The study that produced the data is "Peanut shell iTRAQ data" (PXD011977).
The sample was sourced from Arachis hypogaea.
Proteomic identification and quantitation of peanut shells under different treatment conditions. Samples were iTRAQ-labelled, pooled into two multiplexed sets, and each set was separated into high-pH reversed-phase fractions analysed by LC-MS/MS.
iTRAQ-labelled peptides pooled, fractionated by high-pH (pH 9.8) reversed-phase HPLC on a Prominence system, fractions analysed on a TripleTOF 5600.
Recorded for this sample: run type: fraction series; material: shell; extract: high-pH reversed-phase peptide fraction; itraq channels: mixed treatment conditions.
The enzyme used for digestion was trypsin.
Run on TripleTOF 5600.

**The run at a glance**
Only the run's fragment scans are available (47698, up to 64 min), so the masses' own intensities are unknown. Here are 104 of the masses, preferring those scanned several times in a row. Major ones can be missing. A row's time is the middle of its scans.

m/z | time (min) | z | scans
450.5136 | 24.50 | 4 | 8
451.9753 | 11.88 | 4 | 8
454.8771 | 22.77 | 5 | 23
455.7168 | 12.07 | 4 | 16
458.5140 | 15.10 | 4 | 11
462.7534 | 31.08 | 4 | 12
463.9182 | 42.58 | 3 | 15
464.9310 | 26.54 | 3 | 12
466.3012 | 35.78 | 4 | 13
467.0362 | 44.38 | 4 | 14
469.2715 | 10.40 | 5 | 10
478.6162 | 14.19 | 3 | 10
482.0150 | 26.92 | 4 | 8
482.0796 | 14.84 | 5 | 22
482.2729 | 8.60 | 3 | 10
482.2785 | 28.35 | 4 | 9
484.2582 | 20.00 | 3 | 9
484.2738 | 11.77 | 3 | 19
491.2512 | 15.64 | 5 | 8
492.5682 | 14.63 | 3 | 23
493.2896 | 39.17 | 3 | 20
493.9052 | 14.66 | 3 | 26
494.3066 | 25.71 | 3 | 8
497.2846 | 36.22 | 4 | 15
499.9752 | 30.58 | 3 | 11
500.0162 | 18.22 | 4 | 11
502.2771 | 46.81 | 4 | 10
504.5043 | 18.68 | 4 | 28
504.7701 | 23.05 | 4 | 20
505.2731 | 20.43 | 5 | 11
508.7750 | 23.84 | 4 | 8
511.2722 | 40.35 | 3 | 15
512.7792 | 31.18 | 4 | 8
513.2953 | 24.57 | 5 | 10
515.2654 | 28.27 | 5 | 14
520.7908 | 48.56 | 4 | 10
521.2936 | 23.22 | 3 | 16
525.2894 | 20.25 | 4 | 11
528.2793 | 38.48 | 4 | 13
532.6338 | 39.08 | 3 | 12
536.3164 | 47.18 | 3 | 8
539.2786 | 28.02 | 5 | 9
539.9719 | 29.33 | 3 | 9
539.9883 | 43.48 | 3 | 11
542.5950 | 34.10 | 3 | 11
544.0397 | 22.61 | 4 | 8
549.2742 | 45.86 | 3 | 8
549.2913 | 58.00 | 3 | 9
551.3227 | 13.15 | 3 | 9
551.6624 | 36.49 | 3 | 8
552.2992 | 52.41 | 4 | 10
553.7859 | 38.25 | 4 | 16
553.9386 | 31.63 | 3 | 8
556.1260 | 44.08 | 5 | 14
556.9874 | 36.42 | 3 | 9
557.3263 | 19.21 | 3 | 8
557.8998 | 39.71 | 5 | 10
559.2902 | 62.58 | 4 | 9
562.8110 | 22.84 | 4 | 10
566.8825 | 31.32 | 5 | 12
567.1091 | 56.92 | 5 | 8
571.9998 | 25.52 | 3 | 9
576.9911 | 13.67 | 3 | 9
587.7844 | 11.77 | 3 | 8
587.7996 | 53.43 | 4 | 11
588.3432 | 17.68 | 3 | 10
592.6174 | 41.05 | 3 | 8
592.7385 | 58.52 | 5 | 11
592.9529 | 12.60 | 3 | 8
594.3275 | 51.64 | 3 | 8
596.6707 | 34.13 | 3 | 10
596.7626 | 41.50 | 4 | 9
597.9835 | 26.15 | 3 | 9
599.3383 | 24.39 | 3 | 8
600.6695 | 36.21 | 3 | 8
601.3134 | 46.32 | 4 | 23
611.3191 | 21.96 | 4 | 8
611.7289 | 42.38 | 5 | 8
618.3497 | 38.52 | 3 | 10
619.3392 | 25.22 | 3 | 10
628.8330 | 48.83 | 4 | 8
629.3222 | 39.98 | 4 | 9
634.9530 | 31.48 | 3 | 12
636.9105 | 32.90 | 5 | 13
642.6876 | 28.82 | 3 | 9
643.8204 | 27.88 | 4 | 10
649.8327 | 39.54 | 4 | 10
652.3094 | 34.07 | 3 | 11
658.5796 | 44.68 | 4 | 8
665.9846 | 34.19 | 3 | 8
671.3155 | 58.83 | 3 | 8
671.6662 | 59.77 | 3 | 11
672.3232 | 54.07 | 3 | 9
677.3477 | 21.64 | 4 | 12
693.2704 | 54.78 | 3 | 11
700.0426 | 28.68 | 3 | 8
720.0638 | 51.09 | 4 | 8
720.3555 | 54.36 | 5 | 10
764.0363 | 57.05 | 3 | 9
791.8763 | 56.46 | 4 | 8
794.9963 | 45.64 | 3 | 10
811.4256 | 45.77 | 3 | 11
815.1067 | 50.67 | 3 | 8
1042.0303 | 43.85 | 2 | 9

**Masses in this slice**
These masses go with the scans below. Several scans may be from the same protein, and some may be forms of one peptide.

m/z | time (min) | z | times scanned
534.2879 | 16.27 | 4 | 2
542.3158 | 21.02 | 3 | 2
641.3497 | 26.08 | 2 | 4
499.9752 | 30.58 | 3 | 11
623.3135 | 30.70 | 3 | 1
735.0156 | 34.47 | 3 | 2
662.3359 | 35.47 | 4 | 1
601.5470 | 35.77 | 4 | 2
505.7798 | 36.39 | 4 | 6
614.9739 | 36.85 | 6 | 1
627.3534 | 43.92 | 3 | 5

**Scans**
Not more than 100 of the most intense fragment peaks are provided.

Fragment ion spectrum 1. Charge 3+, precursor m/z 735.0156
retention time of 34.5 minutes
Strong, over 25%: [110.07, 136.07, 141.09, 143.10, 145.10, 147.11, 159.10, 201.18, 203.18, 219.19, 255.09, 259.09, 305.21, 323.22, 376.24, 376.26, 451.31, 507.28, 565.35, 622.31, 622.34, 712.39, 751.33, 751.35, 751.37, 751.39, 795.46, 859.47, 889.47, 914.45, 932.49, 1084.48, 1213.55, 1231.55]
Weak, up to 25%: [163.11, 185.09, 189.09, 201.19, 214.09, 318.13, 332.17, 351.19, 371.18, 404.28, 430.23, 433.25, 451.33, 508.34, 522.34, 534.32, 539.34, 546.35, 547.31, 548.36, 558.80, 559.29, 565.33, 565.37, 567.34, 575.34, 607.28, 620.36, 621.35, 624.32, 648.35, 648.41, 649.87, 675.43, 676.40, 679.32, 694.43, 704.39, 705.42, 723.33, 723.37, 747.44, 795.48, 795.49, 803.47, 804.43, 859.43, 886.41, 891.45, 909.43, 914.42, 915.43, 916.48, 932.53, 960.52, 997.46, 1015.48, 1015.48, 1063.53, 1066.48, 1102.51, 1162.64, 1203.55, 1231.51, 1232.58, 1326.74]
Annotation: 136.07: Imm-Y; 305.21: whole tag; 318.13: int(TSE); 376.26: b1+; 430.23: y5++; 451.31: y1+; 507.28: b2+; 508.34: y2+; 565.37: y3+; 622.31: b3+; 712.39: y4+; 723.37: a4+; 751.35: b4+; 795.46: y5-CH4SO+; 859.47: y5+; 914.42: b5+; 997.46: b6-H2O+; 1015.48: b6+; 1084.48: b7-H2O+; 1102.51: b7+; 1203.55: a8+; 1213.55: b8-H2O+; 1231.55: b8+
First choice: [+304.2054]-AMDEYTSEIFM[+15.9949]GGK[+304.2054], 99%
From: inositol-3-phosphate synthase (Ahy_A03g011898, A0A444ZX63)

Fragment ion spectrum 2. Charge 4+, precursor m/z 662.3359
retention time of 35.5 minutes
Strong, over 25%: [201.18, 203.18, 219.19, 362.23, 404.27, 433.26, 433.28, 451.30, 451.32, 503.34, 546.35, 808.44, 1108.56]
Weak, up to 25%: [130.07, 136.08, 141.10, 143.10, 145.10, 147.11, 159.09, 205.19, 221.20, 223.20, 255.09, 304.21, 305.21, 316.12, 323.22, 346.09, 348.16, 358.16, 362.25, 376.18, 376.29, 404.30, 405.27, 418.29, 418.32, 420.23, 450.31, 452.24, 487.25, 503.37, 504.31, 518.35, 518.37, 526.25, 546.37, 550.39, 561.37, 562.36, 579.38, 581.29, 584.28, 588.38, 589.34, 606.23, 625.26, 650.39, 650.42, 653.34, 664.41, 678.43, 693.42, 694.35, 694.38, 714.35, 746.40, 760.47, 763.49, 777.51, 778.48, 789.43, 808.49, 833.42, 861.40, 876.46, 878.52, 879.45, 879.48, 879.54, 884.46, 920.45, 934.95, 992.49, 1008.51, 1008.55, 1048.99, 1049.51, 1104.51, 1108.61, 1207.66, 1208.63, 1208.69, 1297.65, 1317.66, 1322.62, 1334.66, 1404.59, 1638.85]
Annotation: 305.21: whole tag; 316.12: int(DAE); 362.23: b1+; 376.18: int(LFD); 405.27: a2+; 433.26: b2+; 451.32: y1+; 518.37: a3+; 546.35: b3+; 550.39: y2+; 664.41: y3+; 693.42: b4+; 746.40: y10++; 778.48: y4+; 808.44: b5+; 876.46: y5-NH3+; 879.48: b6+; 884.46: y12++; 934.95: b14++; 1008.55: b7+; 1048.99: b16++; 1208.63: b9-H2O+; 1638.85: y11+
First choice: [+304.2054]-GALFDAEFALREEDNNVK[+304.2054], 99%
From: peptidylprolyl isomerase (Ahy_A10g046807, A0A445B0K5)

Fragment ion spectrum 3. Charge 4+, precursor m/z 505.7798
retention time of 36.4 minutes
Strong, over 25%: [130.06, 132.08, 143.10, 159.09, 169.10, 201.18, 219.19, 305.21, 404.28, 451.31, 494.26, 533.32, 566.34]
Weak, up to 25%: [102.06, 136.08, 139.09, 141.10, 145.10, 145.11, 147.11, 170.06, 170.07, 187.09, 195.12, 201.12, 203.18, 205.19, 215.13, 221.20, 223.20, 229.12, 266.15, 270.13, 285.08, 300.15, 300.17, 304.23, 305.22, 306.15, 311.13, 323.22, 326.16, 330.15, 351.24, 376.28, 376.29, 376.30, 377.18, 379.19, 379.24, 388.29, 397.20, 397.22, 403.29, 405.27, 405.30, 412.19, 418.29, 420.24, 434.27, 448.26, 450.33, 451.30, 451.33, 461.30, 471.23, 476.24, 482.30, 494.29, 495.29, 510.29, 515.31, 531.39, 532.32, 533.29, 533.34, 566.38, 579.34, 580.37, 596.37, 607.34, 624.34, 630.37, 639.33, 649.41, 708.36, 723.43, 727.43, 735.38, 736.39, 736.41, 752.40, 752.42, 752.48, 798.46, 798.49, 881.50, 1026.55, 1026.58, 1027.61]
Annotation: 102.06: Imm-E; 159.09: Imm-W; 266.15: int(PPA); 300.15: int(ALD); 305.21: whole tag; 376.29: a1+; 379.24: int(PPAL); 404.28: b1+; 405.27: b1+ isotope; 451.31: y1+; 494.26: int(PPALD); 510.29: int(PALDL); 515.31: b2-H2O+; 533.32: b2+; 566.34: y2+; 607.34: int(PPALDL); 630.37: b3+; 639.33: int(PALDLE); 727.43: b4+; 735.38: y3-NH3+; 752.42: y3+; 798.46: b5+; 1026.58: b7+
First choice: [+304.2054]-VEPPALDLEWDK[+304.2054], 99%
From: Uncharacterized protein (Ahy_B06g081343, A0A444YKS3)

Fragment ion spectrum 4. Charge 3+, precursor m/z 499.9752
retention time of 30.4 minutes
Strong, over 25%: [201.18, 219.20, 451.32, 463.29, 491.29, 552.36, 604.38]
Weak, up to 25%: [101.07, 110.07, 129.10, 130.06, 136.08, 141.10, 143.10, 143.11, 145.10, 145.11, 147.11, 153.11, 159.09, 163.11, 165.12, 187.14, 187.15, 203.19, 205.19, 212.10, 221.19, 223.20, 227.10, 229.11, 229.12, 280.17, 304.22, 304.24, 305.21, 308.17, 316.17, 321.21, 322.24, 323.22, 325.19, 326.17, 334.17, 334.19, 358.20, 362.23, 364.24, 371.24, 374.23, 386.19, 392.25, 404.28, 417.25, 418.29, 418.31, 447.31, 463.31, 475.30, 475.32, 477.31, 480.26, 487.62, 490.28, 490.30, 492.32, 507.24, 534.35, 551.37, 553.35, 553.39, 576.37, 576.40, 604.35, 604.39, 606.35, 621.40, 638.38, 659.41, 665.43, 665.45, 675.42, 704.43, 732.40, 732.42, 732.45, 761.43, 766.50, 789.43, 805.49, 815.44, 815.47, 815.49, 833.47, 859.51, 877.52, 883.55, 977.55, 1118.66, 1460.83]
Annotation: 101.07: Imm-Q; 159.09: Imm-W; 305.21: whole tag; 451.32: y1+; 463.29: a1+; 491.29: b1+; 534.35: y2-H2O+; 552.36: y2+; 576.37: a2+; 604.38: b2+; 665.45: y3+; 704.43: a3+; 732.42: b3+; 766.50: y4+; 805.49: a4+; 815.47: b4-H2O+; 833.47: b4+; 877.52: y5-NH3+
First choice: [+304.2054]-WLQTITK[+304.2054], 99%
From: (S)-2-hydroxy-acid oxidase (Ahy_A07g036955, A0A445CHH2)

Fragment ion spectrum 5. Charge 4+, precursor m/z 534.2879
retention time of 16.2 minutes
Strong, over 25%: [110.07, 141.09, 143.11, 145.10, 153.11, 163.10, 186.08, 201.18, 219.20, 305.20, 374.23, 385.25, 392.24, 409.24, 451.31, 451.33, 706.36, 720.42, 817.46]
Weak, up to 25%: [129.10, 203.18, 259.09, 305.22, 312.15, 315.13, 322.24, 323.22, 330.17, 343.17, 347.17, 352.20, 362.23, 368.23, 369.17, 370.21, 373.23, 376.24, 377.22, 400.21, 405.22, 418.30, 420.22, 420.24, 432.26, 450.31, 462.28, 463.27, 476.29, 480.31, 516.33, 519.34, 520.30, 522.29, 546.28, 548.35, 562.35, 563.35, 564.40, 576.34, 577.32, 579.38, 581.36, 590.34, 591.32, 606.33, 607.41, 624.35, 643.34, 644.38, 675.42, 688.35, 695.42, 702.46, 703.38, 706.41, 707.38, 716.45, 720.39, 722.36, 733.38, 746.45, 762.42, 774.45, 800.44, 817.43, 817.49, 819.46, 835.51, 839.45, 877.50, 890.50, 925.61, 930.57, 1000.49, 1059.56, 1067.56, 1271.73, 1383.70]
Annotation: 110.07: Imm-H; 352.20: y6-NH3++; 368.23: y3-NH3+; 370.21: int(IANA); 385.25: y3+; 392.24: b1+; 409.24: y7++; 463.27: b2+; 522.29: y4+; 563.35: a3+; 591.32: b3+; 606.33: y5-NH3+; 688.35: b4-H2O+; 703.38: y6-NH3+; 706.36: b4+; 706.41: y13-NH3++; 720.42: y6+; 800.44: y7-NH3+; 817.46: y7+; 819.46: b5+; 890.50: b6+; 930.57: y8+; 1059.56: y9+; 1067.56: p++
First choice: [+304.2054]-SAQDIANAELPPTHPIR, 99%
From: 14-3-3 domain-containing protein (Ahy_A07g033487, A0A445C9D4)

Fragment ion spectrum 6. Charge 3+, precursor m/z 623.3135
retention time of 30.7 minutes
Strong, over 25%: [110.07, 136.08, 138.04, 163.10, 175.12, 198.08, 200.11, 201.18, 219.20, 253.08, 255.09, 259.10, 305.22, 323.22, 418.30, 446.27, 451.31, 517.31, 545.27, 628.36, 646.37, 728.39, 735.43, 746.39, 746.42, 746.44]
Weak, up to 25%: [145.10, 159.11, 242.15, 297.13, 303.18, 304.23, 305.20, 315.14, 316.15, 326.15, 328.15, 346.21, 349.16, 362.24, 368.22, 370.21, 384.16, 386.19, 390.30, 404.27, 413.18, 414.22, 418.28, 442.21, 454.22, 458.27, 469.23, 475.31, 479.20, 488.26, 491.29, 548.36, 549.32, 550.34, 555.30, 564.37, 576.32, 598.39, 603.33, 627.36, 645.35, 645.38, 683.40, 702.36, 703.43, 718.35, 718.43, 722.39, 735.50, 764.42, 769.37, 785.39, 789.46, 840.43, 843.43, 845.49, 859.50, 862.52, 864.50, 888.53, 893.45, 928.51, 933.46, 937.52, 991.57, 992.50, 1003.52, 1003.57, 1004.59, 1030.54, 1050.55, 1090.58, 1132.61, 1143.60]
Annotation: 136.08: Imm-Y; 175.12: y1+; 242.15: b2+; 349.16: int(ANY); 370.21: b3+; 442.21: int(QQAN); 446.27: y4+; 517.31: y5+; 555.30: b5+; 627.36: y6-H2O+; 628.36: y6-NH3+; 645.38: y6+; 718.35: b6+; 728.39: y7-H2O+; 746.42: y7+; 859.50: y8+; 928.51: y9-H2O+; 1003.57: y10+; 1132.61: y11-H2O+
First choice: IQQANYFGSLTQASAIR, 99%
From: inositol-3-phosphate synthase (Ahy_A03g011898, A0A444ZX63)

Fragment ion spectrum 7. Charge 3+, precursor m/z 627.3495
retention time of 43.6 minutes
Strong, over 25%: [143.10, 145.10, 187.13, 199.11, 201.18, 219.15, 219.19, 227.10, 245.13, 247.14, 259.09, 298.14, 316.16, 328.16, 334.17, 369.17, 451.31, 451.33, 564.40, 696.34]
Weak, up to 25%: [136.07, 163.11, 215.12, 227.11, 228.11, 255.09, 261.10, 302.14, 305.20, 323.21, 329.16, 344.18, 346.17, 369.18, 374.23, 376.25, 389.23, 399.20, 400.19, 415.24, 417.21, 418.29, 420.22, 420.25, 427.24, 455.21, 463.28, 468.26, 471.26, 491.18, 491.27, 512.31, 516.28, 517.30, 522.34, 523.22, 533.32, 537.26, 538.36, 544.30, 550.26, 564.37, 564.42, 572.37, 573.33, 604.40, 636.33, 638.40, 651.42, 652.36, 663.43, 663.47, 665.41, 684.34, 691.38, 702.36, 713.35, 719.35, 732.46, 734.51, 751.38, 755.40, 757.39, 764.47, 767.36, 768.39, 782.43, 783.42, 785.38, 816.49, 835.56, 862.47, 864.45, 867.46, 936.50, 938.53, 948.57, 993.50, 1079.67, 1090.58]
Annotation: 219.15: a2+; 247.14: b2+; 298.14: int(PEA); 316.16: b3-H2O+; 328.16: int(PFT-H2O); 334.17: b3+; 346.17: int(PFT); 415.24: b4-H2O+; 417.21: int(APFT); 418.29: y5++; 451.33: y1+; 516.28: int(PFTAV); 564.40: y2+; 663.47: y3+; 734.51: y4+; 783.42: b8-H2O+; 835.56: y5+; 1079.67: y7+
First choice: VFSVPEAAPFTAVLK[+304.2054], 99%
From: Ubiquitin-fold modifier 1 (Ahy_B09g099338, A0A444XTH5)

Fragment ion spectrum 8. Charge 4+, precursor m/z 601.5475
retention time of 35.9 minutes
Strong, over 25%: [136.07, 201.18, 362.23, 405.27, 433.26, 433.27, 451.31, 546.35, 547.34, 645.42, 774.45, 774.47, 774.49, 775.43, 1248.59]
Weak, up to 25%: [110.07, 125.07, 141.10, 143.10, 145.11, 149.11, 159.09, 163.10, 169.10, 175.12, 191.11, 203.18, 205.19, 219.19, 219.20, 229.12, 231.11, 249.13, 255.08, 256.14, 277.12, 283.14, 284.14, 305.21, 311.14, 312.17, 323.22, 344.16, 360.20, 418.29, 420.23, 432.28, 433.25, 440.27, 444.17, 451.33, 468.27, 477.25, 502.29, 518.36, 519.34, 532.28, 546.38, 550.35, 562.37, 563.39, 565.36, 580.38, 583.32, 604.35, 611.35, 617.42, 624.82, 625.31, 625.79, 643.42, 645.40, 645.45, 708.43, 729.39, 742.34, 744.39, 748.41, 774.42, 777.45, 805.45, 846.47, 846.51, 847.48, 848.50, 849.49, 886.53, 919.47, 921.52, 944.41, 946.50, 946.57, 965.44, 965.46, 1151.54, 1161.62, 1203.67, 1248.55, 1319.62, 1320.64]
Annotation: 110.07: Imm-H; 136.07: Imm-Y; 159.09: Imm-W; 305.21: whole tag; 362.23: b1+; 405.27: a2+; 433.27: b2+; 444.17: int(PWC[+57.0215]); 451.31: y1+; 518.36: a3+; 546.35: b3+; 611.35: y2+; 617.42: a4+; 624.82: y7++; 645.42: b4+; 748.41: y3+; 774.47: b5+; 805.45: y4+; 921.52: b6+; 965.46: y5+; 1151.54: y6+; 1248.59: y7+; 1319.62: y8+; 1320.64: y8+ isotope
First choice: [+304.2054]-GALVEFYAPWC[+57.0215]GHC[+57.0215]K[+304.2054], 99%
From: Thioredoxin domain-containing protein (Ahy_B01g053814, A0A445ASL5)

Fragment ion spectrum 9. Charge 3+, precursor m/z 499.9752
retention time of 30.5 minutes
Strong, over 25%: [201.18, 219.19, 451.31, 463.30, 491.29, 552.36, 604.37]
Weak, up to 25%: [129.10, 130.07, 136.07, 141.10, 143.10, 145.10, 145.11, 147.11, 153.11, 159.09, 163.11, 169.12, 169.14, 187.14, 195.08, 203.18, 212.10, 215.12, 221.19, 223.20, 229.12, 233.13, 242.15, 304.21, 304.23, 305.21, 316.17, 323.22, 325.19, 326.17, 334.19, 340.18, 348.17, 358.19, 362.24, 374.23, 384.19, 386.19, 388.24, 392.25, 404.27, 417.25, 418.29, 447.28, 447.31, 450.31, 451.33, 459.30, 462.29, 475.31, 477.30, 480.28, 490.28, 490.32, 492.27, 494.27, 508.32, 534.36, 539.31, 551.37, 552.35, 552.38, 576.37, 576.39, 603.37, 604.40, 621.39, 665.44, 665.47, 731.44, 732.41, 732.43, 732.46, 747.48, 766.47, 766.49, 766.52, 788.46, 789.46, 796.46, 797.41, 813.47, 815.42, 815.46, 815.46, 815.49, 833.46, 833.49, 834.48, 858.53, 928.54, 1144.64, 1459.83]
Same precursor as scan 4 and at about the same time. The peaks in common include that scan's b1+, b2+, b3+, y1+, y2+, y3+ and y4+.
Annotation: 159.09: Imm-W; 305.21: whole tag; 451.31: y1+; 463.30: a1+; 491.29: b1+; 534.36: y2-H2O+; 552.36: y2+; 576.37: a2+; 604.37: b2+; 665.44: y3+; 732.43: b3+; 766.49: y4+; 815.46: b4-H2O+; 833.49: b4+; 928.54: b5-H2O+
First choice: [+304.2054]-WLQTITK[+304.2054], 99%
From: (S)-2-hydroxy-acid oxidase (Ahy_A07g036955, A0A445CHH2)

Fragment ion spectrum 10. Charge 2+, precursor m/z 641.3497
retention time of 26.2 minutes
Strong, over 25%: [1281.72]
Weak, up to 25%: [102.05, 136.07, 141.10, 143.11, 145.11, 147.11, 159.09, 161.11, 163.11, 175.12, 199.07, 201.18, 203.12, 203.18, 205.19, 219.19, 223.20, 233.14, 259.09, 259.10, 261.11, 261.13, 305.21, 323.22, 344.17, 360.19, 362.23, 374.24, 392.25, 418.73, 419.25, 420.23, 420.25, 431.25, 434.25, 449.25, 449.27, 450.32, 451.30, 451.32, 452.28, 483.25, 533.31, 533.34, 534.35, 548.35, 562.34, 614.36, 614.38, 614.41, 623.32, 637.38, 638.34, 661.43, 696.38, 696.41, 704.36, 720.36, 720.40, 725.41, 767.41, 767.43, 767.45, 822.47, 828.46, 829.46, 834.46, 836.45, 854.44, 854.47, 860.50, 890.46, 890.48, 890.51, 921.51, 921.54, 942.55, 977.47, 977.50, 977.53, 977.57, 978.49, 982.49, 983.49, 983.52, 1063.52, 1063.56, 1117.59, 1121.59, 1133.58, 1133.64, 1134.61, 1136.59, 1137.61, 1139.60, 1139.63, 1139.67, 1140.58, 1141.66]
Annotation: 136.07: Imm-Y; 159.09: Imm-W; 175.12: y1+; 305.21: whole tag; 344.17: y2-NH3+; 392.25: b1+; 431.25: b2-H2O+; 449.27: b2+; 534.35: a3+; 562.34: b3+; 623.32: y4+; 720.40: y5+; 822.47: b5+; 890.48: y7+; 921.54: b6+; 1281.72: p+
First choice: [+304.2054]-SGLPYVWR, 90%
From: UDP-arabinopyranose mutase (Ahy_A04g018072, A0A445DCU5)

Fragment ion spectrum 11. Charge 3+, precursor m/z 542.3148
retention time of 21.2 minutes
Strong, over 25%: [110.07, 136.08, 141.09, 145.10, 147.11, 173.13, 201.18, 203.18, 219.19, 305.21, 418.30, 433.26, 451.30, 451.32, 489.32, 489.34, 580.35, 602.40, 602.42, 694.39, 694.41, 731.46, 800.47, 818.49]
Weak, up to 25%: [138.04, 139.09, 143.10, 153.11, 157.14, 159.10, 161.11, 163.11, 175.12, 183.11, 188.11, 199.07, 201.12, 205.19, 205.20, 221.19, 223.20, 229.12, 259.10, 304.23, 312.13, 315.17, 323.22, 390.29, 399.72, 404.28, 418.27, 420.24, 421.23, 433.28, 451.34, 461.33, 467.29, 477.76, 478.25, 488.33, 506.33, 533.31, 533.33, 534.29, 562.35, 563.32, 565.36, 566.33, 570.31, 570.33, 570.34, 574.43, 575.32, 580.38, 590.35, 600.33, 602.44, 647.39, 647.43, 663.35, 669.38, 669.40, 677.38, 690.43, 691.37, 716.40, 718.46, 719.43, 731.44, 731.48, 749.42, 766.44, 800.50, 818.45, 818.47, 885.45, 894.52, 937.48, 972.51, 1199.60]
Annotation: 305.21: whole tag; 315.17: int(SLN); 418.30: b1+; 451.32: y1+; 461.33: a2+; 489.34: b2+; 562.35: y2-H2O+; 574.43: a3+; 580.35: y2+; 602.42: b3+; 677.38: y3-NH3+; 694.41: y3+; 731.46: b4+; 800.50: b5-H2O+; 818.49: b5+; 894.52: y5+
First choice: [+304.2054]-LALESLNEK[+304.2054], 50%; else [+304.2054]-IALESLNEK[+304.2054], 50%
I/L variants: identical fragment masses.
From: DRBM domain-containing protein (Ahy_B03g063009, A0A444ZVY1)

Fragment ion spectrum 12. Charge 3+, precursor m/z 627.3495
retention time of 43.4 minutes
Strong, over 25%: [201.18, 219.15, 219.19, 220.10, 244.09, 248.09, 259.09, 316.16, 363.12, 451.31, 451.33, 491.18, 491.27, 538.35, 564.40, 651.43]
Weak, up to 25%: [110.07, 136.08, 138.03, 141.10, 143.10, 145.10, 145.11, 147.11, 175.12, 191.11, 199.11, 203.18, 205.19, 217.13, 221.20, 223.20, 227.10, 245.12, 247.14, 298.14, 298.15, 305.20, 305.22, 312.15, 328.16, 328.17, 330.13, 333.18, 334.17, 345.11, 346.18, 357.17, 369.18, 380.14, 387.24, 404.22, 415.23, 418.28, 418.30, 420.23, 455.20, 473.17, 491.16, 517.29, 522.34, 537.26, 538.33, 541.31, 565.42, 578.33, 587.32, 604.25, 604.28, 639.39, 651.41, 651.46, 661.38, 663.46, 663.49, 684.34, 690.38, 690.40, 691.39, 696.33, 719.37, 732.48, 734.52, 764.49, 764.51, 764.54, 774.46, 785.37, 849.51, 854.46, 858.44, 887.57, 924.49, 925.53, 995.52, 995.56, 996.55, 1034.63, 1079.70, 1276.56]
The same precursor as scan 7 and at about the same time. The peaks in common include scan 7's b2+, b3+, y2+ and y4+.
Annotation: 219.15: a2+; 247.14: b2+; 316.16: b3-H2O+; 334.17: b3+; 415.23: b4-H2O+; 418.28: y5++; 451.31: y1+; 564.40: y2+; 663.46: y3+; 734.52: y4+; 1079.70: y7+
First choice: VFSVPEAAPFTAVLK[+304.2054], 99%
From: Ubiquitin-fold modifier 1 (Ahy_B09g099338, A0A444XTH5)

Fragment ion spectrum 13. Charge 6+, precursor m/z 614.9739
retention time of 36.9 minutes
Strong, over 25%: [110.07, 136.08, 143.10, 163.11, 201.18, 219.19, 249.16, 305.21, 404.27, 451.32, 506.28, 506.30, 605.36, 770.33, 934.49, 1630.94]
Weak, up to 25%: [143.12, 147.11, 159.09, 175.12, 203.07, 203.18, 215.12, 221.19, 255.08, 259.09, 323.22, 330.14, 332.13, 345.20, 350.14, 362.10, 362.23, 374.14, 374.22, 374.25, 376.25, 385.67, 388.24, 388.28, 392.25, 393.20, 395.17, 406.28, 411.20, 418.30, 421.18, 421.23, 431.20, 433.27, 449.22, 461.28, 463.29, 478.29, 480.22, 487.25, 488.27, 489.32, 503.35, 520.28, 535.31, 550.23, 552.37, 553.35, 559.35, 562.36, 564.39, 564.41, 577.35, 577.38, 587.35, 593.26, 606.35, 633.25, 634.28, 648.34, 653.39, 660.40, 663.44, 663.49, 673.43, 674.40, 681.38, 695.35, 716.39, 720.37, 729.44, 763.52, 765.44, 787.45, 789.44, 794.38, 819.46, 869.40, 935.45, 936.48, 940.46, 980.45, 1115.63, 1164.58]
Annotation: 110.07: Imm-H; 136.08: Imm-Y; 305.21: whole tag; 392.25: b1+; 404.27: y8+++; 449.22: int(PDHV); 451.32: y1+; 478.29: a2+; 488.27: b2-H2O+; 506.28: b2+; 564.41: y2+; 577.35: a3+; 587.35: b3-H2O+; 605.36: b3+; 663.49: y3+; 674.40: y9++; 819.46: b5+; 934.49: b6+; 1164.58: b8+; 1630.94: y12+
First choice: [+304.2054]-SNVVDDMVNSNGILYEPGEHPDHVVVIK[+304.2054], 90%
From: inositol-3-phosphate synthase (Ahy_A03g011898, A0A444ZX63)

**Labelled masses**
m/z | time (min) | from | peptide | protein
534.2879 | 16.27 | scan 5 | [+304.2054]-SAQDIANAELPPTHPIR | 14-3-3 domain-containing protein (A0A445C9D4)
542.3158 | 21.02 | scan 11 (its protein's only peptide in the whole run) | [+304.2054]-LALESLNEK[+304.2054] (I or L uncertain) | DRBM domain-containing protein (A0A444ZVY1) (rests on one peptide)
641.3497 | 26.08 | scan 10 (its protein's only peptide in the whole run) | [+304.2054]-SGLPYVWR | UDP-arabinopyranose mutase (A0A445DCU5) (rests on one peptide)
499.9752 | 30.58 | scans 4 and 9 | [+304.2054]-WLQTITK[+304.2054] | (S)-2-hydroxy-acid oxidase (A0A445CHH2)
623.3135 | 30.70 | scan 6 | IQQANYFGSLTQASAIR | inositol-3-phosphate synthase (A0A444ZX63)
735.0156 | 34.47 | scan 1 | [+304.2054]-AMDEYTSEIFM[+15.9949]GGK[+304.2054] | inositol-3-phosphate synthase (A0A444ZX63)
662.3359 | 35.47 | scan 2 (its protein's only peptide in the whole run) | [+304.2054]-GALFDAEFALREEDNNVK[+304.2054] | peptidylprolyl isomerase (A0A445B0K5) (rests on one peptide)
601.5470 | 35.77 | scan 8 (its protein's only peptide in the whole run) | [+304.2054]-GALVEFYAPWC[+57.0215]GHC[+57.0215]K[+304.2054] | Thioredoxin domain-containing protein (A0A445ASL5) (rests on one peptide)
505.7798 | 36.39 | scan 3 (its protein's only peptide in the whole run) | [+304.2054]-VEPPALDLEWDK[+304.2054] | Uncharacterized protein (A0A444YKS3) (rests on one peptide)
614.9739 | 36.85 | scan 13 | [+304.2054]-SNVVDDMVNSNGILYEPGEHPDHVVVIK[+304.2054] | inositol-3-phosphate synthase (A0A444ZX63)
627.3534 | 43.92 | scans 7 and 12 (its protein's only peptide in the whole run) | VFSVPEAAPFTAVLK[+304.2054] | Ubiquitin-fold modifier 1 (A0A444XTH5) (rests on one peptide)

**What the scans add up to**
- Scans 1, 6 and 13: 3 peptides of inositol-3-phosphate synthase (Ahy_A03g011898, A0A444ZX63). These scans cover residues 96-112, 360-387 and 398-411 of its 510 residues.